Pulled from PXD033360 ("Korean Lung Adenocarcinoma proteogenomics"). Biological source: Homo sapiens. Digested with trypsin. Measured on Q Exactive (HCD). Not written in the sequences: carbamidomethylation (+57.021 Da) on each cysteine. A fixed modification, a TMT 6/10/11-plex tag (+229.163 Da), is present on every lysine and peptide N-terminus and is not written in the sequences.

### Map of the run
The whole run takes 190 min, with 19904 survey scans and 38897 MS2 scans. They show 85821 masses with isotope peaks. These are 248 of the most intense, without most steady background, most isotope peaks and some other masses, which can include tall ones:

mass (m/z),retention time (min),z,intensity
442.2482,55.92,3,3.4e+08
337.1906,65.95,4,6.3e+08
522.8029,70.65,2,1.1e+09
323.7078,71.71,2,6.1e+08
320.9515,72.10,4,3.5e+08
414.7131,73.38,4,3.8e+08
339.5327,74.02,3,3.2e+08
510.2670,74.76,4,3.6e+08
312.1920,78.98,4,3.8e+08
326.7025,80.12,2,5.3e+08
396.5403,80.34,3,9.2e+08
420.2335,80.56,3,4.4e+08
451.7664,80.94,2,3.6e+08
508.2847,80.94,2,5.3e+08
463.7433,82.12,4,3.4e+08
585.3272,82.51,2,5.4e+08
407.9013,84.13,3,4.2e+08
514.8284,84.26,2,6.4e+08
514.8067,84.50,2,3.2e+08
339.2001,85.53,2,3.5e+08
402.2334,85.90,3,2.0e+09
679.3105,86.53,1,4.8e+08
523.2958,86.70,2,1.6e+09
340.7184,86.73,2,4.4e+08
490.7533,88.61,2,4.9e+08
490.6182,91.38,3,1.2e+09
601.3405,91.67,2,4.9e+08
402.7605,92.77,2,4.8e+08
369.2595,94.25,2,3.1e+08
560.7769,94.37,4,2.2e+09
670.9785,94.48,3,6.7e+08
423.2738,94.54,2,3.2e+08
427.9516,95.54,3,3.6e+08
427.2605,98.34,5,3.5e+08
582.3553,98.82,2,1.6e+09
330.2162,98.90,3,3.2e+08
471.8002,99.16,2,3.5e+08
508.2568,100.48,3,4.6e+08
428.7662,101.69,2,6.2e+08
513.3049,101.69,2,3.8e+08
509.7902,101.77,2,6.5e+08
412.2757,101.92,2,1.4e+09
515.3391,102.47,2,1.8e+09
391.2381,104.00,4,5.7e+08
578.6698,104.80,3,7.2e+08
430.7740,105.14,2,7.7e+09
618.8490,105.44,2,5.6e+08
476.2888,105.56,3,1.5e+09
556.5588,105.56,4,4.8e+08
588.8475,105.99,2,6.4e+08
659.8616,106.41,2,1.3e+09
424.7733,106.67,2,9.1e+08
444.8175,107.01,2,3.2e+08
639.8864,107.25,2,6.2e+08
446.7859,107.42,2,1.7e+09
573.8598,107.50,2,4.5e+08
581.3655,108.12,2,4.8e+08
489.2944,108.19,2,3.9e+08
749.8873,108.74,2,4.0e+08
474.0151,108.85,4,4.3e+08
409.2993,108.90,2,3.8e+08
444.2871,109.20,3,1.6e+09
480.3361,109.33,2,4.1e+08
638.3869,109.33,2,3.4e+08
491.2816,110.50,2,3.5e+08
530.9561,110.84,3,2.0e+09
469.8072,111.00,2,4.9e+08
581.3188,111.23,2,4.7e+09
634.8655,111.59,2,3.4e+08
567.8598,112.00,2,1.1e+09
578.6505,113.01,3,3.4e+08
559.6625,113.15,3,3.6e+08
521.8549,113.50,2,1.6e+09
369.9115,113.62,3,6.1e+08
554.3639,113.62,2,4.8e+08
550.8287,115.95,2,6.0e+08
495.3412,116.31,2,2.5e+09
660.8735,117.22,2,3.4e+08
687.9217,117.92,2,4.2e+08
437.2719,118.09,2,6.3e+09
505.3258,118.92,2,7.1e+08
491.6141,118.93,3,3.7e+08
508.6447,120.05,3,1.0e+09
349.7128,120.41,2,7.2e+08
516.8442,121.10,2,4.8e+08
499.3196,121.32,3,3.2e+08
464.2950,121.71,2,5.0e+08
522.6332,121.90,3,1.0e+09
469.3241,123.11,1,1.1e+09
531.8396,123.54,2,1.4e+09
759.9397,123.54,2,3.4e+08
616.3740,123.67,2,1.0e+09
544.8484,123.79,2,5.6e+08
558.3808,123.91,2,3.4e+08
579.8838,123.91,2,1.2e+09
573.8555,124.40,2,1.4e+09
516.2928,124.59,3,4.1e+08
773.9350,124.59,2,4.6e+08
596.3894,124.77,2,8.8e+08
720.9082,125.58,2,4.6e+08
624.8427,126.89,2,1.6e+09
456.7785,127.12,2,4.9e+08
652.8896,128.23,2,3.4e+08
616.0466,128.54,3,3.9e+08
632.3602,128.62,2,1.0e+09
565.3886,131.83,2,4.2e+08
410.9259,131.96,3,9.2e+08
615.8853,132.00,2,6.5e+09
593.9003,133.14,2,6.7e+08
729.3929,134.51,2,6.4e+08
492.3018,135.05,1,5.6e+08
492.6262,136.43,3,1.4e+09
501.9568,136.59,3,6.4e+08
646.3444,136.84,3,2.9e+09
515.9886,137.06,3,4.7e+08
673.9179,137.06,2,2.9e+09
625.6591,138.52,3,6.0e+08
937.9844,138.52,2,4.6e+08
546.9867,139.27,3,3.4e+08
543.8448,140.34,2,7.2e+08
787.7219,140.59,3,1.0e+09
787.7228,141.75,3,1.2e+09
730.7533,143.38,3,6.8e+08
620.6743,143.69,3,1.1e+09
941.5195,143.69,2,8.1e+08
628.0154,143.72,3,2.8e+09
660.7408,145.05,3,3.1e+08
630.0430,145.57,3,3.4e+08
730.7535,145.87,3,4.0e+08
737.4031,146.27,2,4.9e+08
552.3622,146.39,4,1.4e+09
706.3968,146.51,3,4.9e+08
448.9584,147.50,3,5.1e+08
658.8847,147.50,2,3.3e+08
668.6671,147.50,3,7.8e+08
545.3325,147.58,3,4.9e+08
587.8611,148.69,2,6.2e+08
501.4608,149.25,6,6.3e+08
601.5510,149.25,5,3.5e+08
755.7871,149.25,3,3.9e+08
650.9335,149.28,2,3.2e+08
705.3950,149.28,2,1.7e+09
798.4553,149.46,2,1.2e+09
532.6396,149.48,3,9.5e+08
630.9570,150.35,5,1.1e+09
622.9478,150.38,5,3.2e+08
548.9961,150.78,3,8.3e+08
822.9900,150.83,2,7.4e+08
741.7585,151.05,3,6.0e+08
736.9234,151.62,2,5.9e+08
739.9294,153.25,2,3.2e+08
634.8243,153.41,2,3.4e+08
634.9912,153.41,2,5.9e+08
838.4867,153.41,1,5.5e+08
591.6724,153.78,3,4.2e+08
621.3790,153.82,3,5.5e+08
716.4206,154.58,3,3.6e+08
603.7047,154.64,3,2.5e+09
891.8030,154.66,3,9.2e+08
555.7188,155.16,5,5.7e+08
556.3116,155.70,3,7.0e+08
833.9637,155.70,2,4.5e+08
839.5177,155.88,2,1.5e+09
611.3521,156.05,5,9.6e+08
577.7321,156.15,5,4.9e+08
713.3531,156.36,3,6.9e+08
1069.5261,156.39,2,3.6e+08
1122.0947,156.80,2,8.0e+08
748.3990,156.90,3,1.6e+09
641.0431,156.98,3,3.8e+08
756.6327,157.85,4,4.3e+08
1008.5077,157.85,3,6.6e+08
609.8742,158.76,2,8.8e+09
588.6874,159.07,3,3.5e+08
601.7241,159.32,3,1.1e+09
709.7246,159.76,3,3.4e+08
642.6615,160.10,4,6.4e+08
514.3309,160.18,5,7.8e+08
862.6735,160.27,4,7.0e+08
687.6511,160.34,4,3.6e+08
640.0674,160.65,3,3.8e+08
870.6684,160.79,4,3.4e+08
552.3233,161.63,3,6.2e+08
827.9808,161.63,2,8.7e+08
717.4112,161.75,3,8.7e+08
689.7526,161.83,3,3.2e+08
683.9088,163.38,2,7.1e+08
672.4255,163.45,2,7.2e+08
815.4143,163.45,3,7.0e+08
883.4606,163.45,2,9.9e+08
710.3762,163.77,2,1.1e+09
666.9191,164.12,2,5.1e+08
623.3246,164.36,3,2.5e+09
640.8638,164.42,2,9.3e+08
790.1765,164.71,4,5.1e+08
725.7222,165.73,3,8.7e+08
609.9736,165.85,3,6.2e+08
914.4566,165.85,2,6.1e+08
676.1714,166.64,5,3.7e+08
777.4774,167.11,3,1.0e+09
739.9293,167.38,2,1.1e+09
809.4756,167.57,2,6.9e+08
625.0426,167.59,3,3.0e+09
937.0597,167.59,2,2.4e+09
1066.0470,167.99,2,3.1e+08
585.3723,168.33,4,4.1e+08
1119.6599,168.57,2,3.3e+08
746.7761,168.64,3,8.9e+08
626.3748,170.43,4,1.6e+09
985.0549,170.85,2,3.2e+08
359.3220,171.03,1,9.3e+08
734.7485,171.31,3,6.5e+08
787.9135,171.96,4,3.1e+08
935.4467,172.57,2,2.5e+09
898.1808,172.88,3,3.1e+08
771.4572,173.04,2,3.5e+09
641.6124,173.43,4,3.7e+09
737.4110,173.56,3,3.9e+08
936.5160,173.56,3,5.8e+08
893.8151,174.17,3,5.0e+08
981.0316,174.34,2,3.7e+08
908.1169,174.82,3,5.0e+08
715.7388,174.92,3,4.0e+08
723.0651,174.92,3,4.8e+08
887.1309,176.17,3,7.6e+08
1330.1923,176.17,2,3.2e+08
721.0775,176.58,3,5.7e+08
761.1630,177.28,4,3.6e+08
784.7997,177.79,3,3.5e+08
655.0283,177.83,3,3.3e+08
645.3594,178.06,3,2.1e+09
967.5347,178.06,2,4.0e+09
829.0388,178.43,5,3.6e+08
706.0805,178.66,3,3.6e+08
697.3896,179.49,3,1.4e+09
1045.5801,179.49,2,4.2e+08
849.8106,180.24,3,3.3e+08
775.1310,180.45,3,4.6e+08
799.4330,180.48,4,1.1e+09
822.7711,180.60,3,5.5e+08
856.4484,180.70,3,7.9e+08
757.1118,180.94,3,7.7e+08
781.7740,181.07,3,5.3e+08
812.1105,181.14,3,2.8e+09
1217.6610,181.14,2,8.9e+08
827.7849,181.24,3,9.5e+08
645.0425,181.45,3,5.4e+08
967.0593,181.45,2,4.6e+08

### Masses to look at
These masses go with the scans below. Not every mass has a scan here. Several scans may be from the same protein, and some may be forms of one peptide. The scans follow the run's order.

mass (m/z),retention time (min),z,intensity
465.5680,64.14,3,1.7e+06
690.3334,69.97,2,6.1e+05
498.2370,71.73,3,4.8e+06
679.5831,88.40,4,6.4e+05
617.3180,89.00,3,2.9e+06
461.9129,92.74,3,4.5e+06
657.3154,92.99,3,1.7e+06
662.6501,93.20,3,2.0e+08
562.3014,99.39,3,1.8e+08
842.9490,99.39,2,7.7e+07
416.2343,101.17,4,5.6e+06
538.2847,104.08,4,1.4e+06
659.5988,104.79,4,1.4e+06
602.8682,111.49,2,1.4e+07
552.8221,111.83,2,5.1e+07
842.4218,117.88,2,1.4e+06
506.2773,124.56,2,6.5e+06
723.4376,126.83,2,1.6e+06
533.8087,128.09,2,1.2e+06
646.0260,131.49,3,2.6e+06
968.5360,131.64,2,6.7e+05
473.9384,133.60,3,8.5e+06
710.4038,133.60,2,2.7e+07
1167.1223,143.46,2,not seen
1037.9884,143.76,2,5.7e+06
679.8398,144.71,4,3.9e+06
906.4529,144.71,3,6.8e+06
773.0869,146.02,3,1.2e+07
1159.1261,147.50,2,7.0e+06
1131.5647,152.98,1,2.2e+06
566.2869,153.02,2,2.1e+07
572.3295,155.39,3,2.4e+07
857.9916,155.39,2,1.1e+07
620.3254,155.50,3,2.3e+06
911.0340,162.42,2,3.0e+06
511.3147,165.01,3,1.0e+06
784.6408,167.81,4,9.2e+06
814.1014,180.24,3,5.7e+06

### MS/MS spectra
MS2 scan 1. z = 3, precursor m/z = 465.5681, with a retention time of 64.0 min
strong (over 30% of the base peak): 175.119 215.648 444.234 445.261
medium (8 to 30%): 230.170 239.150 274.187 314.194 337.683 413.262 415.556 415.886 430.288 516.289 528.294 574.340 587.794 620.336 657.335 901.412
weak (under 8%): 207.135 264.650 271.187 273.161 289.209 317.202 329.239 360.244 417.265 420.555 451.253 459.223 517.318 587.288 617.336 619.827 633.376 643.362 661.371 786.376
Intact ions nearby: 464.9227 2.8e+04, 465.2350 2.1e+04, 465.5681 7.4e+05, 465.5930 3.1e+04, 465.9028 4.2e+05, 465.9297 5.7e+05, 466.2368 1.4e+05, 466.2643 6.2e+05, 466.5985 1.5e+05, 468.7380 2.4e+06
Labelled peaks: y_1+ 175.119, y_3-NH3++ 207.135, y_3++ 215.648, intact tag 230.170, y_4-NH3++ 264.650, y_4++ 273.161, a_1+ 289.209, y_2-NH3+ 314.194, b_1+ 317.202, y_5++ 337.683, y_3-NH3+ 413.262, a_2+ 417.265, y_3+ 430.288, parent-CH4SO+++ 444.234, b_2+ 445.261, y_4-NH3+ 528.294, y_5-NH3+ 657.335, y_6-NH3+ 786.376, b_6-CH4SO+ 901.412
Best hit: SQM[Oxidation]EEDVRR (prob. 99%)
Source protein: Laminin subunit beta-3 (LAMB3, Q13751)

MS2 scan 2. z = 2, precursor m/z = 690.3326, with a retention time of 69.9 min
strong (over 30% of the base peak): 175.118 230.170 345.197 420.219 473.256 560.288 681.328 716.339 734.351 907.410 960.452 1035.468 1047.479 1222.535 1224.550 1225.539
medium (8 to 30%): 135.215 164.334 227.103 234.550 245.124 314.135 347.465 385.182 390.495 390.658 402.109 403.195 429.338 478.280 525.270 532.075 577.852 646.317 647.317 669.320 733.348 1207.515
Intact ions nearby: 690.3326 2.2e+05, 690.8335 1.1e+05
Labelled peaks: y_1+ 175.118, int. PE 227.103, intact tag 230.170, y_2-NH3+ 245.124, int. SPE 314.135, b_1+ 345.197, y_4-NH3+ 403.195, y_4+ 420.219, b_3+ 473.256, b_4+ 560.288, y_6+ 646.317, b_5+ 647.317, parent-H2O++ 681.328, b_6-H2O+ 716.339, y_7+ 733.348, b_6+ 734.351, y_9+ 907.410, b_8+ 960.452, y_11+ 1035.468, b_9+ 1047.479
Best hit: DGASSSPESASR (prob. 99%)
Source protein: Transcription cofactor vestigial-like protein 4 (VGLL4, Q14135)

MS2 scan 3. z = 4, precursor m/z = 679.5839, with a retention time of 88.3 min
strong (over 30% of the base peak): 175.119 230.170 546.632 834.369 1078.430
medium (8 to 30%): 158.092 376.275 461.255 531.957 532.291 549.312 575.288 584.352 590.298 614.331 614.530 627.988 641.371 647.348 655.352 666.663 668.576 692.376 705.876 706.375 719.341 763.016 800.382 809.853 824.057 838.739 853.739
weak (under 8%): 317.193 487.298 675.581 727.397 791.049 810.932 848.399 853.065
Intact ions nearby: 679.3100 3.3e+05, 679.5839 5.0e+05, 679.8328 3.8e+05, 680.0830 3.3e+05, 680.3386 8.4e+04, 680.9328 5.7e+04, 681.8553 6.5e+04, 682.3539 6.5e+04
Labelled peaks: y_1-NH3+ 158.092, y_1+ 175.119, intact tag 230.170, y_3+ 317.193, b_3+ 461.255, y_5+ 487.298, y_16+++ 546.632, y_11++ 549.312, y_6+ 584.352, b_4+ 590.298, y_18+++ 627.988, y_7+ 641.371, y_13++ 655.352, y_14++ 705.876, y_14++ iso1 706.375, b_5+ 719.341, b_21+++ 800.382, b_13++ 809.853, y_16-NH3++ 810.932, b_22+++ 824.057, b_6+ 834.369, b_8+ 1078.430
Best hit: GSSEEDEDARTPDRATQGPGLAAR (prob. 99%)
Source protein: LEM domain-containing protein 2 (LEMD2, Q8NC56)

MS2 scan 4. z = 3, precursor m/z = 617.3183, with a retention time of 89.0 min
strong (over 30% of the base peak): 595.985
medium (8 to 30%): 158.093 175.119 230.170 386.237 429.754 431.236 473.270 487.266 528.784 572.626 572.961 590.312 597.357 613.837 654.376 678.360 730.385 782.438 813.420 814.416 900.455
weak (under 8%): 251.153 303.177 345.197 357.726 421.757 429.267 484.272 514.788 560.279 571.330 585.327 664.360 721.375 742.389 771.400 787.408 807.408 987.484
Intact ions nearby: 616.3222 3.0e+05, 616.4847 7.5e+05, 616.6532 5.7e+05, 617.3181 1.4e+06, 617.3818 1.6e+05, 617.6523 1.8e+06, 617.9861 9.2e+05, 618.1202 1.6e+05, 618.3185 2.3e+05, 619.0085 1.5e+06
Labelled peaks: y_1-NH3+ 158.093, y_1+ 175.119, intact tag 230.170, b_2++ 251.153, y_3+ 303.177, b_1+ 345.197, y_4+ 431.236, b_2-NH3+ 484.272, b_7++ 487.266, y_5+ 560.279, parent-CH4SO+++ 595.985, b_3-NH3+ 597.357, b_4-NH3+ 654.376, y_7+ 730.385, b_5-NH3+ 782.438, y_8-CH4SO+ 813.420, y_9-CH4SO+ 900.455, y_10-CH4SO+ 987.484
Best hit: DRLGQSSM[Oxidation]LGEQGAR (prob. 99%)
Source protein: Laminin subunit beta-3 (LAMB3, Q13751)

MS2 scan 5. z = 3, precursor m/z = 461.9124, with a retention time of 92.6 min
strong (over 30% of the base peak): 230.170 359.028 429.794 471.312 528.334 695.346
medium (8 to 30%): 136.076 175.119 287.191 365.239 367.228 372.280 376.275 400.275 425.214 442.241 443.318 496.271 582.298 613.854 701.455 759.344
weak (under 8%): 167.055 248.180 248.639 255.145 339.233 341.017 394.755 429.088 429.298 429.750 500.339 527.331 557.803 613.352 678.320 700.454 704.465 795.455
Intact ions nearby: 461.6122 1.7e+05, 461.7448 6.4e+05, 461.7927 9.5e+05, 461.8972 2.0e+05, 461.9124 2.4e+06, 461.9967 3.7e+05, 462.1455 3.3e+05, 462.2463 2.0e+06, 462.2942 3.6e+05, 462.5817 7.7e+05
Labelled peaks: y_1+ 175.119, intact tag 230.170, y_2-NH3+ 255.145, b_1+ 287.191, a_2+ 372.280, b_2+ 400.275, y_4-NH3+ 425.214, y_4+ 442.241, a_3+ 443.318, b_3+ 471.312, a_4+ 500.339, b_4+ 528.334, y_6-CH4SO+ 582.298, y_7-CH4SO+ 695.346, y_7+ 759.344, b_7+ 795.455
Best hit: GLAGPP[Oxidation]GM[Oxidation]P[Oxidation]GPR (prob. 70%)
Source protein: Collagen alpha-1(III) chain (COL3A1, P02461), if the peptide is right

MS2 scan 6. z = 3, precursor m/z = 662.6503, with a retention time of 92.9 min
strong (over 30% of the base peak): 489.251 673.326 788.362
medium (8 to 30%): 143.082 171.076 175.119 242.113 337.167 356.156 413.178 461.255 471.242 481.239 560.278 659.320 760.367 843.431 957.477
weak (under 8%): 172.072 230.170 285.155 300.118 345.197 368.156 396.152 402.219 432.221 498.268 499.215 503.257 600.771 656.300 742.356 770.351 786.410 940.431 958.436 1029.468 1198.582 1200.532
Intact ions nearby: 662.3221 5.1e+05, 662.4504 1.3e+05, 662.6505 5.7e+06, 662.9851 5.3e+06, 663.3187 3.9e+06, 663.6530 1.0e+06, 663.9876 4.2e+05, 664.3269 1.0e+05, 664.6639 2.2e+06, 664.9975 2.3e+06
Labelled peaks: int. AA 143.082, int. P[Oxidation]G 171.076, int. NG 172.072, y_1+ 175.119, intact tag 230.170, int. P[Oxidation]GA 242.113, int. NGL 285.155, int. P[Oxidation]GE 300.118, y_7++ 337.167, b_1+ 345.197, int. P[Oxidation]GAN 356.156, b_2+ 402.219, int. P[Oxidation]GANG 413.178, y_4+ 432.221, a_3+ 461.255, b_3-H2O+ 471.242, b_3+ 489.251, int. P[Oxidation]GAAGE 499.215, y_5+ 503.257, y_6+ 560.278, y_7-NH3+ 656.300, b_5+ 659.320, y_7+ 673.326, a_6+ 760.367, b_6-H2O+ 770.351, y_8+ 786.410, b_6+ 788.362, y_9+ 843.431, y_10+ 957.477, b_8+ 958.436, b_9+ 1029.468, y_13+ 1198.582, b_11+ 1200.532
Best hit: DGSP[Oxidation]GEP[Oxidation]GANGLP[Oxidation]GAAGER (prob. 75%)
Source protein: Collagen alpha-1(III) chain (COL3A1, P02461), if the peptide is right

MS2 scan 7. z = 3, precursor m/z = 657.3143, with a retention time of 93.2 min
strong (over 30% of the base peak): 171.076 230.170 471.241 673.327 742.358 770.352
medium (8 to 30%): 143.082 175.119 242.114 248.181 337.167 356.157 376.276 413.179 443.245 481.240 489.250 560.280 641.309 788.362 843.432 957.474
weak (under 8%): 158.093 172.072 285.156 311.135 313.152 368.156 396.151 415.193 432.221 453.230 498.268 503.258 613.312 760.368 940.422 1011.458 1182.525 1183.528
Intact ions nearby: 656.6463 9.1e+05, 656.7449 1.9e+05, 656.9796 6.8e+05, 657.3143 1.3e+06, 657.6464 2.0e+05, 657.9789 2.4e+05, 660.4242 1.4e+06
Labelled peaks: int. AA 143.082, y_1-NH3+ 158.093, int. P[Oxidation]G 171.076, int. NG 172.072, y_1+ 175.119, intact tag 230.170, int. P[Oxidation]GA 242.114, int. NGL 285.156, int. P[Oxidation]GAA 313.152, y_7++ 337.167, y_4-NH3+ 415.193, y_4+ 432.221, b_3-H2O+ 471.241, b_3+ 489.250, y_5+ 503.258, y_6+ 560.280, b_5-H2O+ 641.309, y_7+ 673.327, a_6+ 760.368, b_6-H2O+ 770.352, b_6+ 788.362, y_9+ 843.432, y_10+ 957.474
Best hit: DGSP[Oxidation]GEPGANGLP[Oxidation]GAAGER (prob. 40%)
Source protein: Collagen alpha-1(III) chain (COL3A1, P02461), if the peptide is right

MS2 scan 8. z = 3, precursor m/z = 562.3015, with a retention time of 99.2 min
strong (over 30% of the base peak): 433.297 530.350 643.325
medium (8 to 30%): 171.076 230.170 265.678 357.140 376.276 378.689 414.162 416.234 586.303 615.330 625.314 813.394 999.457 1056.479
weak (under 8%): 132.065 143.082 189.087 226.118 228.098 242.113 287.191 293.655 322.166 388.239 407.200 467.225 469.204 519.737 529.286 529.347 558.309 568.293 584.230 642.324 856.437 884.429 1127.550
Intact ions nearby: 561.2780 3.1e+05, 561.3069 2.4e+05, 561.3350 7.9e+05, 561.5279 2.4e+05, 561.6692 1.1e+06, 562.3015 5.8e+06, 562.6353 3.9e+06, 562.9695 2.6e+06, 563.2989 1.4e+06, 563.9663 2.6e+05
Labelled peaks: int. P[Oxidation]G-CO 143.082, int. P[Oxidation]G 171.076, int. P[Oxidation]GG 228.098, intact tag 230.170, int. P[Oxidation]GA 242.113, y_3++ 265.678, b_1+ 287.191, int. EP[Oxidation]GG 357.140, y_1+ 376.276, a_2+ 388.239, int. P[Oxidation]GADG 414.162, b_2+ 416.234, y_2+ 433.297, int. P[Oxidation]GGP[Oxidation]GA 469.204, b_3+ 529.286, y_3+ 530.350, a_4+ 558.309, b_4-H2O+ 568.293, b_4+ 586.303, a_5+ 615.330, b_5-H2O+ 625.314, b_5+ 643.325, b_7+ 813.394, a_8+ 856.437, b_8+ 884.429, b_9+ 999.457, b_10+ 1056.479
Best hit: GEP[Oxidation]GGP[Oxidation]GADGVPGK (prob. 75%)
Source protein: Collagen alpha-1(III) chain (COL3A1, P02461), if the peptide is right

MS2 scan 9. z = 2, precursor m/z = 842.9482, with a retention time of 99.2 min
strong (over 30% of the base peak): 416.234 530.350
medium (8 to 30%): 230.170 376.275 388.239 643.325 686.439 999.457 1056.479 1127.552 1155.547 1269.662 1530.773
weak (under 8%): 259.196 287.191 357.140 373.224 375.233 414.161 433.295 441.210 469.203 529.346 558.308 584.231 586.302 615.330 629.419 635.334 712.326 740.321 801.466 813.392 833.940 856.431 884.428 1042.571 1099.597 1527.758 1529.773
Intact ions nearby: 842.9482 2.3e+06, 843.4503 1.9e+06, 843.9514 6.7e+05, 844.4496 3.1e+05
Labelled peaks: intact tag 230.170, a_1+ 259.196, b_1+ 287.191, int. EP[Oxidation]GG 357.140, y_1+ 376.275, a_2+ 388.239, int. P[Oxidation]GADG 414.161, b_2+ 416.234, y_2+ 433.295, int. P[Oxidation]GGP[Oxidation]GA 469.203, y_3+ 530.350, a_4+ 558.308, b_4+ 586.302, a_5+ 615.330, y_4+ 629.419, y_12++ 635.334, b_5+ 643.325, y_5+ 686.439, y_6+ 801.466, b_7+ 813.392, parent-H2O++ 833.940, a_8+ 856.431, b_8+ 884.428, b_9+ 999.457, y_9+ 1042.571, b_10+ 1056.479, y_10+ 1099.597, a_11+ 1127.552, b_11+ 1155.547, y_12+ 1269.662
Best hit: GEP[Oxidation]GGP[Oxidation]GADGVPGK (prob. 75%)
Source protein: Collagen alpha-1(III) chain (COL3A1, P02461), if the peptide is right

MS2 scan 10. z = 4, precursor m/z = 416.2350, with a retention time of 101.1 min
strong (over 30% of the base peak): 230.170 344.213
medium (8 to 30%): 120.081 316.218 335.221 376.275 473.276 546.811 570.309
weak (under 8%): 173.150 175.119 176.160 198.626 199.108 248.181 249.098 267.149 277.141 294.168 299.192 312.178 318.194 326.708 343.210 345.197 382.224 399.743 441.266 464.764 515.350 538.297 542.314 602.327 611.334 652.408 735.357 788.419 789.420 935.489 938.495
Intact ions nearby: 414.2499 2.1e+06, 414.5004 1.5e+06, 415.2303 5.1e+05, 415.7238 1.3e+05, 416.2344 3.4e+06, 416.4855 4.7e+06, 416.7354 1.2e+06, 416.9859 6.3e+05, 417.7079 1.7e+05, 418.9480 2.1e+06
Labelled peaks: imm. F 120.081, intact tag 230.170, int. HR 294.168, a_1+ 316.218, y_3-NH3++ 326.708, y_3++ 335.221, b_1+ 344.213, y_1+ 376.275, y_4++ 399.743, b_2+ 441.266, y_5-NH3++ 464.764, y_5++ 473.276, y_2-NH3+ 515.350, y_6-NH3++ 538.297, a_3+ 542.314, y_6++ 546.811, b_3+ 570.309, y_7-H2O++ 602.327, y_7++ 611.334, y_3-NH3+ 652.408
Best hit: NPEFFEHRK (prob. 99%)
Source protein: Bifunctional 3'-phosphoadenosine 5'-phosphosulfate synthase 1 (PAPSS1, O43252)

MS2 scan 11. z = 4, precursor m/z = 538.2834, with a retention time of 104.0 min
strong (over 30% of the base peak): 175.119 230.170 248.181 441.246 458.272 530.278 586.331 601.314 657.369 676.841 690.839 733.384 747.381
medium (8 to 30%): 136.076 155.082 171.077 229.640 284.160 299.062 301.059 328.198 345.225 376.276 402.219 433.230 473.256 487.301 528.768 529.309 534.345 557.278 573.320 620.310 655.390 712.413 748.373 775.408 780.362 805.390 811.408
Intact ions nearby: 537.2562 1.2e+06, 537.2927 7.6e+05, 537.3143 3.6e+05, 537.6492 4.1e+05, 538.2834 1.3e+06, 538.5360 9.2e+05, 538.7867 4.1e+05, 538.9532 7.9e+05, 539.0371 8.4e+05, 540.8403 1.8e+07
Labelled peaks: int. GP 155.082, int. P[Oxidation]G 171.077, y_1+ 175.119, y_4++ 229.640, intact tag 230.170, int. P[Oxidation]GL 284.160, y_3-NH3+ 328.198, y_3+ 345.225, b_2+ 402.219, y_4-NH3+ 441.246, y_4+ 458.272, b_3+ 473.256, b_9++ 528.768, y_5+ 529.309, b_4+ 530.278, b_10++ 557.278, a_5+ 573.320, y_6+ 586.331, b_5+ 601.314, y_7+ 657.369, b_13++ 690.839, b_14++ 747.381, y_16++ 775.408, b_16++ 811.408
Best hit: GDAGAP[Oxidation]GERGPP[Oxidation]GLAGAP[Oxidation]GLR (prob. 65%)
Source protein: Collagen alpha-1(III) chain (COL3A1, P02461), if the peptide is right

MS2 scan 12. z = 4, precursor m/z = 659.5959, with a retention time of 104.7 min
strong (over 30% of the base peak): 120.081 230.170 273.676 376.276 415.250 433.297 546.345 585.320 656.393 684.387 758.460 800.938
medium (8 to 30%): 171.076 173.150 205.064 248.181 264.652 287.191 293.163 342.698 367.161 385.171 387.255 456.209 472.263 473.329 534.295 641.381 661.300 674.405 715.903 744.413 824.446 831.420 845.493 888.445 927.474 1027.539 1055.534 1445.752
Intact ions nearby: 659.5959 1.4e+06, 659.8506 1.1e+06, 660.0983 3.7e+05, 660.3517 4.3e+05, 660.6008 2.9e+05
Labelled peaks: imm. F 120.081, int. P[Oxidation]G 171.076, int. M[Oxidation]G 205.064, intact tag 230.170, y_3++ 273.676, b_1+ 287.191, y_1+ 376.276, a_2+ 387.255, b_2+ 415.250, y_2+ 433.297, y_12+++ 534.295, y_3+ 546.345, b_4+ 585.320, int. P[Oxidation]GP[Oxidation]K 641.381, a_5+ 656.393, y_5+ 674.405, b_5+ 684.387, y_10++ 715.903, y_11++ 744.413, y_12++ 800.938, b_7-CH4SO+ 824.446, b_6+ 831.420, b_7+ 888.445
Best hit: GQP[Oxidation]GVM[Oxidation]GFP[Oxidation]GP[Oxidation]KGNDGAP[Oxidation]GK (prob. 75%)
Source protein: Collagen alpha-1(III) chain (COL3A1, P02461), if the peptide is right

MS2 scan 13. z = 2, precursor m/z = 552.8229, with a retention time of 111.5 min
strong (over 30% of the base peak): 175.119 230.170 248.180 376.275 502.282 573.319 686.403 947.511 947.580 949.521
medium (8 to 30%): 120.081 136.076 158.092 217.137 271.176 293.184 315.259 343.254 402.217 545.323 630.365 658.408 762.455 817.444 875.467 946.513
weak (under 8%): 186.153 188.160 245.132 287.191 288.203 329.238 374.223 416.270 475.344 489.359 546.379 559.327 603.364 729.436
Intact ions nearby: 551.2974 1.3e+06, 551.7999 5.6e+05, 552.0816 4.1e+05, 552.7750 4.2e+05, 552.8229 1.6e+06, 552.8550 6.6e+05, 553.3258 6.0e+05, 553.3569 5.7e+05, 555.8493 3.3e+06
Labelled peaks: y_1-NH3+ 158.092, y_1+ 175.119, intact tag 230.170, y_2-NH3+ 271.176, b_1+ 287.191, y_2+ 288.203, b_2+ 374.223, y_3-NH3+ 402.217, b_3+ 502.282, a_4+ 545.323, b_4+ 573.319, y_5+ 603.364, a_5+ 658.408, b_5+ 686.403, b_6+ 817.444
Best hit: GSQAIMLR (prob. 99%)
Source protein: Laminin subunit beta-3 (LAMB3, Q13751)

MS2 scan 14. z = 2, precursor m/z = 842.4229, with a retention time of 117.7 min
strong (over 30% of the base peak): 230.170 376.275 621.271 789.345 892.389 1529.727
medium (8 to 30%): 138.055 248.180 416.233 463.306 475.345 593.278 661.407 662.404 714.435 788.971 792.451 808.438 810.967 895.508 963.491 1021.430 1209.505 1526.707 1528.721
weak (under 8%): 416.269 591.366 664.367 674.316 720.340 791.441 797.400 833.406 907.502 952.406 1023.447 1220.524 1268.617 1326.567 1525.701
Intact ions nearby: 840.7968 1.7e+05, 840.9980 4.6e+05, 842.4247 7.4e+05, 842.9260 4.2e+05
Labelled peaks: intact tag 230.170, y_1+ 376.275, b_2+ 416.233, y_2+ 475.345, y_4+ 661.407, b_4+ 674.316, y_5-H2O+ 714.435, b_5+ 789.345, y_6+ 895.508, b_6+ 952.406, b_7+ 1023.447, b_9+ 1209.505, y_9+ 1268.617
Best hit: ADEEDYAGEVK (prob. 99%)
Source protein: Protein disulfide-isomerase A4 (PDIA4, P13667)

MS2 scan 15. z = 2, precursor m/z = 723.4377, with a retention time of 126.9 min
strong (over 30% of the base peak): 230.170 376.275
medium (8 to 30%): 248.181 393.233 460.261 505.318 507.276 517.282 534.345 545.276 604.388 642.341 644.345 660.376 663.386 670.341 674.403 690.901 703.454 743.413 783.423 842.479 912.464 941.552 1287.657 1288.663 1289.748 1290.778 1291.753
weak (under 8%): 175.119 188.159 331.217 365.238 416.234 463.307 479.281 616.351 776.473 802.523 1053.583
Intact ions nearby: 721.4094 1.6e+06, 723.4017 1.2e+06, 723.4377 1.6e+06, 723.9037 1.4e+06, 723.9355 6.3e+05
Labelled peaks: intact tag 230.170, y_1+ 376.275, b_2+ 416.234, y_2+ 505.318, a_3+ 517.282, b_3+ 545.276, y_3+ 604.388, a_4+ 616.351, b_4+ 644.345, y_4+ 703.454, b_5+ 743.413, y_5+ 802.523, b_6+ 842.479, b_7+ 941.552
Best hit: GEEVVVVEK (prob. 99%)
Source protein: Apolipoprotein B receptor (APOBR, Q0VD83)
Probable second peptide in the scan: YNYIEGTK, charge 2, m/z 723.41; its peaks: b_2+ 507.276, y_3+ 534.345, y_4+ 663.386, b_3+ 670.341, y_5+ 776.473, b_4+ 783.423, b_5+ 912.464, y_7+ 1053.583

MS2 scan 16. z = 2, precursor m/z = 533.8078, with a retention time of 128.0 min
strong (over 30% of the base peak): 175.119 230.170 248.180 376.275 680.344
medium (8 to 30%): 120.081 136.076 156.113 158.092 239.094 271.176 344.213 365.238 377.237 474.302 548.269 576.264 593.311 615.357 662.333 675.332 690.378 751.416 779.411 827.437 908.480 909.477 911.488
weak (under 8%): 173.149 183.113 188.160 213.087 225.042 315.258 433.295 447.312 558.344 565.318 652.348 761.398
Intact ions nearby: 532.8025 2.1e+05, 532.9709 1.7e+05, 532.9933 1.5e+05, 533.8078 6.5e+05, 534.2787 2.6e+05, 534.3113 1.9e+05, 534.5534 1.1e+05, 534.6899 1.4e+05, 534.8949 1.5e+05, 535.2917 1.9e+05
Labelled peaks: imm. F 120.081, y_1-NH3+ 158.092, y_1+ 175.119, intact tag 230.170, y_2-NH3+ 271.176, b_1+ 377.237, y_4+ 474.302, a_3+ 565.318, b_3+ 593.311, a_4+ 652.348, b_4-H2O+ 662.333, b_4+ 680.344, y_6+ 690.378, a_5+ 751.416, b_5-H2O+ 761.398, b_5+ 779.411
Best hit: FSESVLR (prob. 95%)
Source protein: Chromobox protein homolog 6 (CBX6, O95503)
Probable second peptide in the scan: GCEVVPDVNVAGR, charge 3, m/z 534.28; its peaks: b_3+ 576.264, y_6+ 615.357, b_4+ 675.332, y_8+ 827.437

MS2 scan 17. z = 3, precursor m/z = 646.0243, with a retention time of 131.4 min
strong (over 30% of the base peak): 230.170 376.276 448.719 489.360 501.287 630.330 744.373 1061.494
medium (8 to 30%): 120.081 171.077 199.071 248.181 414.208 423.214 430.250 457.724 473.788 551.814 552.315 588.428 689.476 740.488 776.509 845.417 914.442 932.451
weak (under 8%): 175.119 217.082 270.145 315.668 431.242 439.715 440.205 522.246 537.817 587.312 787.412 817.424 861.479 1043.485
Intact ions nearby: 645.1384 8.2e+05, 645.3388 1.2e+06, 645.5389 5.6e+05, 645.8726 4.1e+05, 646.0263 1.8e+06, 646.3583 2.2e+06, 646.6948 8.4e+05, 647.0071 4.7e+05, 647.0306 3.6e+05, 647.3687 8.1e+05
Labelled peaks: int. SE-H2O 199.071, int. SE 217.082, intact tag 230.170, y_1+ 376.276, b_2+ 430.250, y_2+ 489.360, b_3+ 501.287, y_8-NH3++ 537.817, y_3+ 588.428, b_4+ 630.330, y_4+ 689.476, b_5+ 744.373, y_5+ 776.509, a_6+ 817.424, b_6+ 845.417, b_7-H2O+ 914.442, b_7+ 932.451, b_8-H2O+ 1043.485, b_8+ 1061.494
Best hit: AEAENTSEVSTVLK (prob. 99%)
Source protein: Serine/threonine-protein kinase N1 (PKN1, Q16512)

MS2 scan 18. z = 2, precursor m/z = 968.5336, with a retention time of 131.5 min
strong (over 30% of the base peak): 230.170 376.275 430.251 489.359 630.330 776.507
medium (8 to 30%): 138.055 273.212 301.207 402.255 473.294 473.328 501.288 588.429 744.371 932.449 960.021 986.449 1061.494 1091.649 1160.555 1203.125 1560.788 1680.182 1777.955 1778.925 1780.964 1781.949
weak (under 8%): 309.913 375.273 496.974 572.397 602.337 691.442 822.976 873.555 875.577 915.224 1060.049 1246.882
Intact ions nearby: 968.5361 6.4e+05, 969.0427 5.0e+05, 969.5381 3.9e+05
The same neutral mass as scan 17, at another charge and at about the same time. Recurring here: that scan's b_4+, b_5+, b_7+, b_8+, y_1+, y_2+, y_3+ and y_5+.
Labelled peaks: intact tag 230.170, a_1+ 273.212, b_1+ 301.207, y_1+ 376.275, a_2+ 402.255, b_2+ 430.251, a_3+ 473.294, y_2+ 489.359, b_3+ 501.288, y_3+ 588.429, a_4+ 602.337, b_4+ 630.330, b_5+ 744.371, y_5+ 776.507, y_6+ 875.577, b_7+ 932.449, parent-NH3++ 960.021, b_8+ 1061.494, y_8+ 1091.649, b_9+ 1160.555, b_13+ 1560.788
Best hit: AEAENTSEVSTVLK (prob. 99%)
Source protein: Serine/threonine-protein kinase N1 (PKN1, Q16512)

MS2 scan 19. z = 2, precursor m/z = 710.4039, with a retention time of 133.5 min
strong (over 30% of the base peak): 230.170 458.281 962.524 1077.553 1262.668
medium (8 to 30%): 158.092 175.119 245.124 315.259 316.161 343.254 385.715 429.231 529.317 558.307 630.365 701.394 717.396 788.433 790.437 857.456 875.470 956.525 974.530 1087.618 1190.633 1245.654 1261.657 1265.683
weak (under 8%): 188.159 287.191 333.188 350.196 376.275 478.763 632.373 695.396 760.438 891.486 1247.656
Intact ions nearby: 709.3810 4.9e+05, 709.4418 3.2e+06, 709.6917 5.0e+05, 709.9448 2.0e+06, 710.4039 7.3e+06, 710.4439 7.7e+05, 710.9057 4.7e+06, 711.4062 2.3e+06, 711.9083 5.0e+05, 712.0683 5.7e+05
Labelled peaks: y_1-NH3+ 158.092, y_1+ 175.119, intact tag 230.170, y_2-NH3+ 245.124, a_1+ 315.259, y_3-NH3+ 316.161, y_3+ 333.188, b_1+ 343.254, b_2+ 458.281, b_3+ 529.317, b_4+ 630.365, y_6+ 632.373, parent-H2O++ 701.394, b_5+ 717.396, a_6+ 760.438, b_6+ 788.433, y_8+ 790.437, b_7-H2O+ 857.456, b_7+ 875.470, y_9+ 891.486, b_8-H2O+ 956.525, y_10+ 962.524, b_8+ 974.530, y_11+ 1077.553, b_9+ 1087.618
Best hit: IDATSASVLASR (prob. 99%)
Source protein: Protein disulfide-isomerase A4 (PDIA4, P13667)

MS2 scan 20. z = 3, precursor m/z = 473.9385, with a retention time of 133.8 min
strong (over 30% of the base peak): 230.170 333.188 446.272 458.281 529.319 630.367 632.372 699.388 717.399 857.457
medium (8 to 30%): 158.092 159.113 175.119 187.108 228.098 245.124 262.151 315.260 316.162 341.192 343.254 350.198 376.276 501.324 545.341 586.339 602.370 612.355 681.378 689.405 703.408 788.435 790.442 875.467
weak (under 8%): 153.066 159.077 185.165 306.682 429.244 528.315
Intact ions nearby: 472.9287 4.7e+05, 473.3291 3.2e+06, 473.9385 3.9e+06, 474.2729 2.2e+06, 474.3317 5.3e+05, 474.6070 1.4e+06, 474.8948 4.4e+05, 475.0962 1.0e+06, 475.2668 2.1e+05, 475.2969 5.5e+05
Same neutral mass as scan 19, at another charge and at about the same time. Recurring here: scan 19's b_4+, b_5+, b_6+, b_7+, y_1+, y_3+, y_6+ and y_8+.
Labelled peaks: y_1-NH3+ 158.092, int. SA 159.077, int. SV-CO 159.113, y_1+ 175.119, int. SV 187.108, intact tag 230.170, y_2-NH3+ 245.124, y_2+ 262.151, a_1+ 315.260, y_3-NH3+ 316.162, y_3+ 333.188, b_1+ 343.254, y_4-NH3+ 429.244, y_4+ 446.272, b_2+ 458.281, a_3+ 501.324, y_5-NH3+ 528.315, b_3+ 529.319, y_5+ 545.341, a_4+ 602.370, b_4-H2O+ 612.355, b_4+ 630.367, y_6+ 632.372, a_5+ 689.405, b_5-H2O+ 699.388, y_7+ 703.408, b_5+ 717.399, b_6+ 788.435, y_8+ 790.442, b_7-H2O+ 857.457, b_7+ 875.467
Best hit: IDATSASVLASR (prob. 99%)
Source protein: Protein disulfide-isomerase A4 (PDIA4, P13667)

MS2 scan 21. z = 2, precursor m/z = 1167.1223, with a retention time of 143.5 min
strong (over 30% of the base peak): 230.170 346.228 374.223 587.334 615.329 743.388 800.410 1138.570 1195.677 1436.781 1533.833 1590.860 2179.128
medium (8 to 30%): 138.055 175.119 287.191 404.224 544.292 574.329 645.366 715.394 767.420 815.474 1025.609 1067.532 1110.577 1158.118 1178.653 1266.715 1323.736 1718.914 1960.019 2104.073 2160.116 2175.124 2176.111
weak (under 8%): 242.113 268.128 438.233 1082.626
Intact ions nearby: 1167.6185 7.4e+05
Labelled peaks: y_1+ 175.119, intact tag 230.170, int. P[Oxidation]GA 242.113, int. GPP[Oxidation] 268.128, b_1+ 287.191, a_2+ 346.228, b_2+ 374.223, y_4+ 404.224, int. P[Oxidation]GPLG 438.233, b_4+ 544.292, y_6+ 574.329, a_5+ 587.334, b_5+ 615.329, y_7+ 645.366, a_6+ 715.394, b_6+ 743.388, y_17++ 767.420, b_7+ 800.410, y_9+ 815.474, y_11+ 1025.609, b_10+ 1067.532, y_12+ 1082.626, a_11+ 1110.577, b_11+ 1138.570, parent-H2O++ 1158.118, y_13-NH3+ 1178.653, y_13+ 1195.677, y_14+ 1266.715, y_15+ 1323.736, y_16+ 1436.781, y_17+ 1533.833, y_18+ 1590.860, y_19+ 1718.914, y_22+ 1960.019
Best hit: GSP[Oxidation]GAQGPP[Oxidation]GAP[Oxidation]GPLGIAGITGAR (prob. 70%)
Source protein: Collagen alpha-1(III) chain (COL3A1, P02461), if the peptide is right

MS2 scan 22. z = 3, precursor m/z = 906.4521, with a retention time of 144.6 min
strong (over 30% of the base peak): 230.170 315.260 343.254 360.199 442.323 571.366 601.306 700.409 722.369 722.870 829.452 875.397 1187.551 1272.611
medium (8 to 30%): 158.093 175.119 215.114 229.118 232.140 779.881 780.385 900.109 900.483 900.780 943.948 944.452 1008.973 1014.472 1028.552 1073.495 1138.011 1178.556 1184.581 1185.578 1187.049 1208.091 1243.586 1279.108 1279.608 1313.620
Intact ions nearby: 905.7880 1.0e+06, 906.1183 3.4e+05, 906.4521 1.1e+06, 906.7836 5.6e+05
Labelled peaks: y_1-NH3+ 158.093, y_1+ 175.119, y_2-NH3+ 215.114, int. VE 229.118, intact tag 230.170, y_2+ 232.140, a_1+ 315.260, b_1+ 343.254, y_4+ 360.199, b_2+ 442.323, b_3+ 571.366, y_12++ 601.306, b_4+ 700.409, y_14++ 722.369, y_14++ iso1 722.870, y_15++ 779.881, y_15++ iso1 780.385, b_5+ 829.452, y_9+ 875.397, parent-NH3+++ 900.109, b_6+ 900.483, y_18++ 943.948, y_18++ iso1 944.452, y_10-NH3+ 1014.472, b_7+ 1028.552, y_12-NH3+ 1184.581, y_12-NH3+ iso1 1185.578, y_22++ 1187.049, y_22++ iso1 1187.551, b_9+ 1272.611, y_13-NH3+ 1313.620
Best hit: IVEEEAQEDLEGLRGSQNEGAGR selected as M+2 (prob. 99%)
Source protein: Apolipoprotein B receptor (APOBR, Q0VD83)

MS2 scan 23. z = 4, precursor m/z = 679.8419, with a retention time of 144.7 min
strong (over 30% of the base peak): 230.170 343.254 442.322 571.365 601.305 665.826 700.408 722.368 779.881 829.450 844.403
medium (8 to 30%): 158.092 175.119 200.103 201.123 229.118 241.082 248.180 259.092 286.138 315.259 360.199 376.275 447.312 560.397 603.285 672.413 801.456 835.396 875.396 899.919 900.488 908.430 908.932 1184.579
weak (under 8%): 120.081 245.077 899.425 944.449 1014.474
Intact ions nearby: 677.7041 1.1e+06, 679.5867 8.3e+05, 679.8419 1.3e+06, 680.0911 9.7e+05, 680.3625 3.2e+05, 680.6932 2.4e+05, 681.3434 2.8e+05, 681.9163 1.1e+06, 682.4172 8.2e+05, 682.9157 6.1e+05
Labelled peaks: y_1-NH3+ 158.092, y_1+ 175.119, int. AQ 200.103, int. VE-CO 201.123, int. VE 229.118, intact tag 230.170, int. EE-H2O 241.082, int. ED 245.077, int. EE 259.092, a_1+ 315.259, b_1+ 343.254, y_4+ 360.199, b_2+ 442.322, b_3+ 571.365, y_12++ 601.305, y_6+ 603.285, y_13++ 665.826, a_4+ 672.413, b_4+ 700.408, y_14++ 722.368, y_15++ 779.881, a_5+ 801.456, b_5+ 829.450, y_16-H2O++ 835.396, y_16++ 844.403, y_9+ 875.396, y_17-H2O++ 899.425, y_17-NH3++ 899.919, b_6+ 900.488, y_17++ 908.430, y_17++ iso1 908.932, y_10-NH3+ 1014.474, y_12-NH3+ 1184.579
Best hit: IVEEEAQEDLEGLRGSQNEGAGR selected as M+1 (prob. 99%)
Source protein: Apolipoprotein B receptor (APOBR, Q0VD83)

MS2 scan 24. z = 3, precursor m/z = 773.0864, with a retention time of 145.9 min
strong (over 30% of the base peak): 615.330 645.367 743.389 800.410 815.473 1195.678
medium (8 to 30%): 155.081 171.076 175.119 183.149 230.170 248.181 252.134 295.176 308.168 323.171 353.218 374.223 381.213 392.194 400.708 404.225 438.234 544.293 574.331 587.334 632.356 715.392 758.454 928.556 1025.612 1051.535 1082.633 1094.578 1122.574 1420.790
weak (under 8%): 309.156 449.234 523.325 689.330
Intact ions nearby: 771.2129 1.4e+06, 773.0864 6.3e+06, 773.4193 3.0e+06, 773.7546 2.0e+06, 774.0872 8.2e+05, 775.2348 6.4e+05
Labelled peaks: int. GP 155.081, int. P[Oxidation]G 171.076, y_1+ 175.119, intact tag 230.170, int. GPP 252.134, int. GPPG 309.156, int. PPGA 323.171, b_2+ 374.223, int. P[Oxidation]GPL 381.213, y_4+ 404.225, int. P[Oxidation]GPLG 438.234, b_4+ 544.293, y_6+ 574.331, a_5+ 587.334, b_5+ 615.330, y_7+ 645.367, a_6+ 715.392, b_6+ 743.389, y_8+ 758.454, b_7+ 800.410, y_9+ 815.473, y_10+ 928.556, y_11+ 1025.612, b_10+ 1051.535, y_12+ 1082.633, a_11+ 1094.578, b_11+ 1122.574, y_13+ 1195.678, y_16+ 1420.790
Best hit: GSP[Oxidation]GAQGPPGAP[Oxidation]GPLGIAGITGAR (prob. 75%)
Source protein: Collagen alpha-1(III) chain (COL3A1, P02461), if the peptide is right

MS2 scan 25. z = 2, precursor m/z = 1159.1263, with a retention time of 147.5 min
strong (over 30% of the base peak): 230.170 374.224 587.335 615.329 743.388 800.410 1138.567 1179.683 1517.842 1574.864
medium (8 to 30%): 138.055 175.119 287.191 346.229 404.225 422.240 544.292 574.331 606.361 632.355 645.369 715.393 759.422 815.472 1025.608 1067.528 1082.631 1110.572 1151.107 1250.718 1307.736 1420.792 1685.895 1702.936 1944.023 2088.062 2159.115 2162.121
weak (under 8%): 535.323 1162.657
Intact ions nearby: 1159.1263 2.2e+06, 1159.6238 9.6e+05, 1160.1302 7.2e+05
Labelled peaks: y_1+ 175.119, intact tag 230.170, b_1+ 287.191, a_2+ 346.229, b_2+ 374.224, y_4+ 404.225, int. PGPLG 422.240, int. PGPLGI 535.323, b_4+ 544.292, y_6+ 574.331, a_5+ 587.335, b_5+ 615.329, y_7+ 645.369, a_6+ 715.393, b_6+ 743.388, y_17++ 759.422, b_7+ 800.410, y_9+ 815.472, y_11+ 1025.608, b_10+ 1067.528, y_12+ 1082.631, a_11+ 1110.572, b_11+ 1138.567, y_13-NH3+ 1162.657, y_13+ 1179.683, y_14+ 1250.718, y_15+ 1307.736, y_16+ 1420.792, y_17+ 1517.842, y_18+ 1574.864, y_19-NH3+ 1685.895, y_19+ 1702.936, y_22+ 1944.023
Best hit: GSP[Oxidation]GAQGPP[Oxidation]GAPGPLGIAGITGAR (prob. 70%)
Source protein: Collagen alpha-1(III) chain (COL3A1, P02461), if the peptide is right

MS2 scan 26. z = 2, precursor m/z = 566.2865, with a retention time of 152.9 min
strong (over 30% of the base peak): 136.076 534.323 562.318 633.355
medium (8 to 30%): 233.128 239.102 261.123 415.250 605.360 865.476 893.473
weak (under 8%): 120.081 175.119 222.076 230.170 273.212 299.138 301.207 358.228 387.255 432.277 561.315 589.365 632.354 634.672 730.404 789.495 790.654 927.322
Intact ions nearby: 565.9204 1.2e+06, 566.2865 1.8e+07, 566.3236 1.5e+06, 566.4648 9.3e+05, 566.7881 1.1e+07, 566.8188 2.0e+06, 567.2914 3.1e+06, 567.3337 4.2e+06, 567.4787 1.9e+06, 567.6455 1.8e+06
Labelled peaks: imm. F 120.081, imm. Y 136.076, intact tag 230.170, int. PY-CO 233.128, y_2+ 239.102, int. PY 261.123, a_1+ 273.212, b_1+ 301.207, b_2+ 358.228, a_3+ 387.255, b_3+ 415.250, a_4+ 534.323, b_4+ 562.318, a_5+ 605.360, b_5+ 633.355, b_6+ 730.404, a_7+ 865.476, b_7+ 893.473
Best hit: AGGFAPYYG (prob. 99%)
Source protein: Collagen alpha-1(III) chain (COL3A1, P02461)

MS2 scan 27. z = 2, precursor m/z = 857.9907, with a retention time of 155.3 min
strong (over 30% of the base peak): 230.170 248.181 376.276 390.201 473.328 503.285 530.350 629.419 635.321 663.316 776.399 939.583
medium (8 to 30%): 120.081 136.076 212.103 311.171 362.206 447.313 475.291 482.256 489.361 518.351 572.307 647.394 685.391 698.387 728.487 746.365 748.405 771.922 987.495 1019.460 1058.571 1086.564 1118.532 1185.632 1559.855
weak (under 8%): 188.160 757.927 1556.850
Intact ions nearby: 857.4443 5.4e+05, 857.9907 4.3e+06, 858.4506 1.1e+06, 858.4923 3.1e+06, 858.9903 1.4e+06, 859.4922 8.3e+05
Labelled peaks: int. PN 212.103, intact tag 230.170, int. PNV 311.171, a_1+ 362.206, y_1+ 376.276, b_1+ 390.201, y_2+ 473.328, a_2+ 475.291, b_2+ 503.285, y_3+ 530.350, y_4+ 629.419, a_3+ 635.321, b_3+ 663.316, y_5+ 728.487, a_4+ 748.405, b_4+ 776.399, y_7+ 939.583, b_6+ 987.495, a_7+ 1058.571, b_7+ 1086.564, b_8+ 1185.632
Best hit: CLCLPNVVGPK (prob. 99%)
Source protein: Laminin subunit beta-3 (LAMB3, Q13751)

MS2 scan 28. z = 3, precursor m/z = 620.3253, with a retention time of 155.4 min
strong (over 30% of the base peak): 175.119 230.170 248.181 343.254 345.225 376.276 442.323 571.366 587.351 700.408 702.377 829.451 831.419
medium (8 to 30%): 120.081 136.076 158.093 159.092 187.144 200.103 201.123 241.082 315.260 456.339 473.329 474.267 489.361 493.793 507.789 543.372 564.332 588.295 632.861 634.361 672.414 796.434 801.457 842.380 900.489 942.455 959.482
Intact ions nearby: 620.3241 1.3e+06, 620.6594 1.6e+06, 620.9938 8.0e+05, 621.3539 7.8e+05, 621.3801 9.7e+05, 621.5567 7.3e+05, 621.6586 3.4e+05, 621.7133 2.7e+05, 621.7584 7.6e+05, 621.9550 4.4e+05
Labelled peaks: y_1-NH3+ 158.093, y_1+ 175.119, int. AQ 200.103, intact tag 230.170, a_1+ 315.260, b_1+ 343.254, y_3+ 345.225, b_2+ 442.323, y_4+ 474.267, a_3+ 543.372, b_3+ 571.366, y_5+ 587.351, a_4+ 672.414, b_4+ 700.408, y_6+ 702.377, a_5+ 801.457, b_5+ 829.451, y_7+ 831.419, b_6+ 900.489, y_8-NH3+ 942.455, y_8+ 959.482
Best hit: IVEEEAQEDLEGLR (prob. 99%)
Source protein: Apolipoprotein B receptor (APOBR, Q0VD83)

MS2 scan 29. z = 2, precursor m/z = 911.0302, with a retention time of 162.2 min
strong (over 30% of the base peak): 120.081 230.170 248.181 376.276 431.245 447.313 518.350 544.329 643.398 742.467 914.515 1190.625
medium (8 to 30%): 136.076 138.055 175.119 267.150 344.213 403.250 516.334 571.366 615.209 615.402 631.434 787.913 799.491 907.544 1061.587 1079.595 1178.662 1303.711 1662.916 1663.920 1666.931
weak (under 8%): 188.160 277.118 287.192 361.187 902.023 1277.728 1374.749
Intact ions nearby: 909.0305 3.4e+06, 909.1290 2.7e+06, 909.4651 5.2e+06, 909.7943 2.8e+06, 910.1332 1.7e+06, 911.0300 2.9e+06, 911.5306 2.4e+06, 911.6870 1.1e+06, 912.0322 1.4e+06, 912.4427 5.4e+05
Labelled peaks: imm. F 120.081, intact tag 230.170, int. FE 277.118, b_1+ 287.192, b_2+ 344.213, y_1+ 376.276, a_3+ 403.250, b_3+ 431.245, y_2+ 447.313, a_4+ 516.334, y_3+ 518.350, b_4+ 544.329, a_5+ 615.402, y_4+ 631.434, b_5+ 643.398, b_6+ 742.467, b_7+ 799.491, parent-H2O++ 902.023, y_6+ 907.544, b_8+ 914.515, b_9+ 1061.587, y_8+ 1079.595, y_9+ 1178.662, b_10+ 1190.625, y_10+ 1277.728, b_11+ 1303.711, b_12+ 1374.749
Best hit: GGSLVVGDFEIAAK (prob. 99%)
Source protein: Ectonucleoside triphosphate diphosphohydrolase 6 (ENTPD6, O75354)

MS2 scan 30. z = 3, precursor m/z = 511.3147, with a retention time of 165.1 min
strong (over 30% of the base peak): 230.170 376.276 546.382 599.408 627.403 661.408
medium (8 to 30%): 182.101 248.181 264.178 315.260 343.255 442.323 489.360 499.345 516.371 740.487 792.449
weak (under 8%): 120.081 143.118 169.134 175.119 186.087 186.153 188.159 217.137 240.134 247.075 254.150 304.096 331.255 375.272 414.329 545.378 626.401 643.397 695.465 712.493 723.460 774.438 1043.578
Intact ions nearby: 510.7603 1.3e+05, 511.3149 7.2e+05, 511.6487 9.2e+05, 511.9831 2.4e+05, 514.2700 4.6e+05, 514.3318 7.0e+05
Labelled peaks: int. GQ 186.087, intact tag 230.170, int. MD 247.075, int. MDG 304.096, a_1+ 315.260, b_1+ 343.255, y_1+ 376.276, a_2+ 414.329, b_2+ 442.323, y_2+ 489.360, b_3+ 499.345, y_3+ 546.382, a_4+ 599.408, b_4+ 627.403, y_4-H2O+ 643.397, y_4+ 661.408, a_5+ 712.493, b_5-NH3+ 723.460, b_5+ 740.487, y_5-H2O+ 774.438, y_5+ 792.449, b_8+ 1043.578
Best hit: IVGQLMDGLK (prob. 99%)
Source protein: Autotaxin (ENPP2, Q13822)

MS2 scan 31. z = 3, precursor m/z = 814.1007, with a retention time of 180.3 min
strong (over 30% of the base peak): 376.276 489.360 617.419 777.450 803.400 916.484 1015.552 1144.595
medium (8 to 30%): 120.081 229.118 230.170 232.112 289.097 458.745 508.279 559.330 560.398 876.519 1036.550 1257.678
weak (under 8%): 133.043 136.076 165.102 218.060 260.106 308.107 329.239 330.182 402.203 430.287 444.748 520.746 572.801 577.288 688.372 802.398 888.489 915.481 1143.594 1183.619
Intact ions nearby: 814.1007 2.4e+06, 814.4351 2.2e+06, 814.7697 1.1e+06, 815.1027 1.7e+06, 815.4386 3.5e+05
Labelled peaks: imm. F 120.081, imm. C(cam) 133.043, int. CG 218.060, int. DI 229.118, intact tag 230.170, int. CV-CO 232.112, int. CV 260.106, int. CGA 289.097, int. FC 308.107, b_1+ 329.239, y_1+ 376.276, b_2+ 430.287, y_2+ 489.360, b_3+ 559.330, y_3+ 560.398, y_4+ 617.419, b_4+ 688.372, y_5+ 777.450, b_5+ 803.400, y_6+ 876.519, a_6+ 888.489, b_6+ 916.484, b_7+ 1015.552, y_7+ 1036.550, b_8+ 1144.595, y_8+ 1183.619, b_9+ 1257.678
Best hit: VTEEDIVELFCVCGALK (prob. 99%)
Source protein: Polymerase delta-interacting protein 3 (POLDIP3, Q9BY77)

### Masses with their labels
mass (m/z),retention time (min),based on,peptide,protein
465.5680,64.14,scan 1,SQM[Oxidation]EEDVRR,LAMB3
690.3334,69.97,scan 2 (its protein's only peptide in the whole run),DGASSSPESASR,VGLL4 (rests on one peptide)
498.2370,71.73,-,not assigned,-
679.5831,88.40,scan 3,GSSEEDEDARTPDRATQGPGLAAR,LEMD2
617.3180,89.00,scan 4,DRLGQSSM[Oxidation]LGEQGAR,LAMB3
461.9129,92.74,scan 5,GLAGPP[Oxidation]GM[Oxidation]P[Oxidation]GPR (uncertain),"COL3A1, if the peptide is right"
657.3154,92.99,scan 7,DGSP[Oxidation]GEPGANGLP[Oxidation]GAAGER (only a guess),"COL3A1, if the peptide is right"
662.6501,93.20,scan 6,DGSP[Oxidation]GEP[Oxidation]GANGLP[Oxidation]GAAGER (uncertain),"COL3A1, if the peptide is right"
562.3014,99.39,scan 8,GEP[Oxidation]GGP[Oxidation]GADGVPGK (uncertain),"COL3A1, if the peptide is right"
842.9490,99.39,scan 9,GEP[Oxidation]GGP[Oxidation]GADGVPGK (uncertain),"COL3A1, if the peptide is right"
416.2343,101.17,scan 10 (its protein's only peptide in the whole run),NPEFFEHRK,PAPSS1 (rests on one peptide)
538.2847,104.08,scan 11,GDAGAP[Oxidation]GERGPP[Oxidation]GLAGAP[Oxidation]GLR (uncertain),"COL3A1, if the peptide is right"
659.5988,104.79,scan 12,GQP[Oxidation]GVM[Oxidation]GFP[Oxidation]GP[Oxidation]KGNDGAP[Oxidation]GK (uncertain),"COL3A1, if the peptide is right"
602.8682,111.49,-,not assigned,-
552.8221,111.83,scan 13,GSQAIMLR,LAMB3
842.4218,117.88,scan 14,ADEEDYAGEVK,PDIA4
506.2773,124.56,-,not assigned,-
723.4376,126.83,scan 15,GEEVVVVEK,APOBR
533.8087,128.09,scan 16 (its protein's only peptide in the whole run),FSESVLR,CBX6 (rests on one peptide)
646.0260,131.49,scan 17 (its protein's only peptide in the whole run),AEAENTSEVSTVLK,PKN1 (rests on one peptide)
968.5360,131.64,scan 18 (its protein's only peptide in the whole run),AEAENTSEVSTVLK,PKN1 (rests on one peptide)
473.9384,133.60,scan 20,IDATSASVLASR,PDIA4
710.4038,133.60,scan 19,IDATSASVLASR,PDIA4
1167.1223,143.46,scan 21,GSP[Oxidation]GAQGPP[Oxidation]GAP[Oxidation]GPLGIAGITGAR (uncertain),"COL3A1, if the peptide is right"
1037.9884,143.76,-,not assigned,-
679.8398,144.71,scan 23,IVEEEAQEDLEGLRGSQNEGAGR selected as M+1,APOBR
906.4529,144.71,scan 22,IVEEEAQEDLEGLRGSQNEGAGR selected as M+2,APOBR
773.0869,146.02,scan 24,GSP[Oxidation]GAQGPPGAP[Oxidation]GPLGIAGITGAR (uncertain),"COL3A1, if the peptide is right"
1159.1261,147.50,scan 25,GSP[Oxidation]GAQGPP[Oxidation]GAPGPLGIAGITGAR (uncertain),"COL3A1, if the peptide is right"
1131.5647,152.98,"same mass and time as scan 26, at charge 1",AGGFAPYYG,COL3A1
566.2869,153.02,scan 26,AGGFAPYYG,COL3A1
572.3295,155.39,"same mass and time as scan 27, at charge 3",CLCLPNVVGPK,LAMB3
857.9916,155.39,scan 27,CLCLPNVVGPK,LAMB3
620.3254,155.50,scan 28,IVEEEAQEDLEGLR,APOBR
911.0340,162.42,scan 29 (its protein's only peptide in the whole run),GGSLVVGDFEIAAK,ENTPD6 (rests on one peptide)
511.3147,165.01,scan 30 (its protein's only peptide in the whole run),IVGQLMDGLK,ENPP2 (rests on one peptide)
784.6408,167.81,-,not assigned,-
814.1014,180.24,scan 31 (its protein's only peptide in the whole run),VTEEDIVELFCVCGALK,POLDIP3 (rests on one peptide)

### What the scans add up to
- Scans 1, 4, 13 and 27: 4 peptides of Laminin subunit beta-3 (LAMB3, Q13751). These scans cover residues 451-461, 879-887, 1090-1104 and 1136-1143 of its 1172 residues.
- Scans 14, 19 and 20: 2 peptides of Protein disulfide-isomerase A4 (PDIA4, P13667). These scans cover residues 120-131 and 453-463 of its 645 residues.
- Scans 15, 22, 23 and 28: 3 peptides of Apolipoprotein B receptor (APOBR, Q0VD83). These scans cover residues 58-80 and 247-255 of its 1097 residues.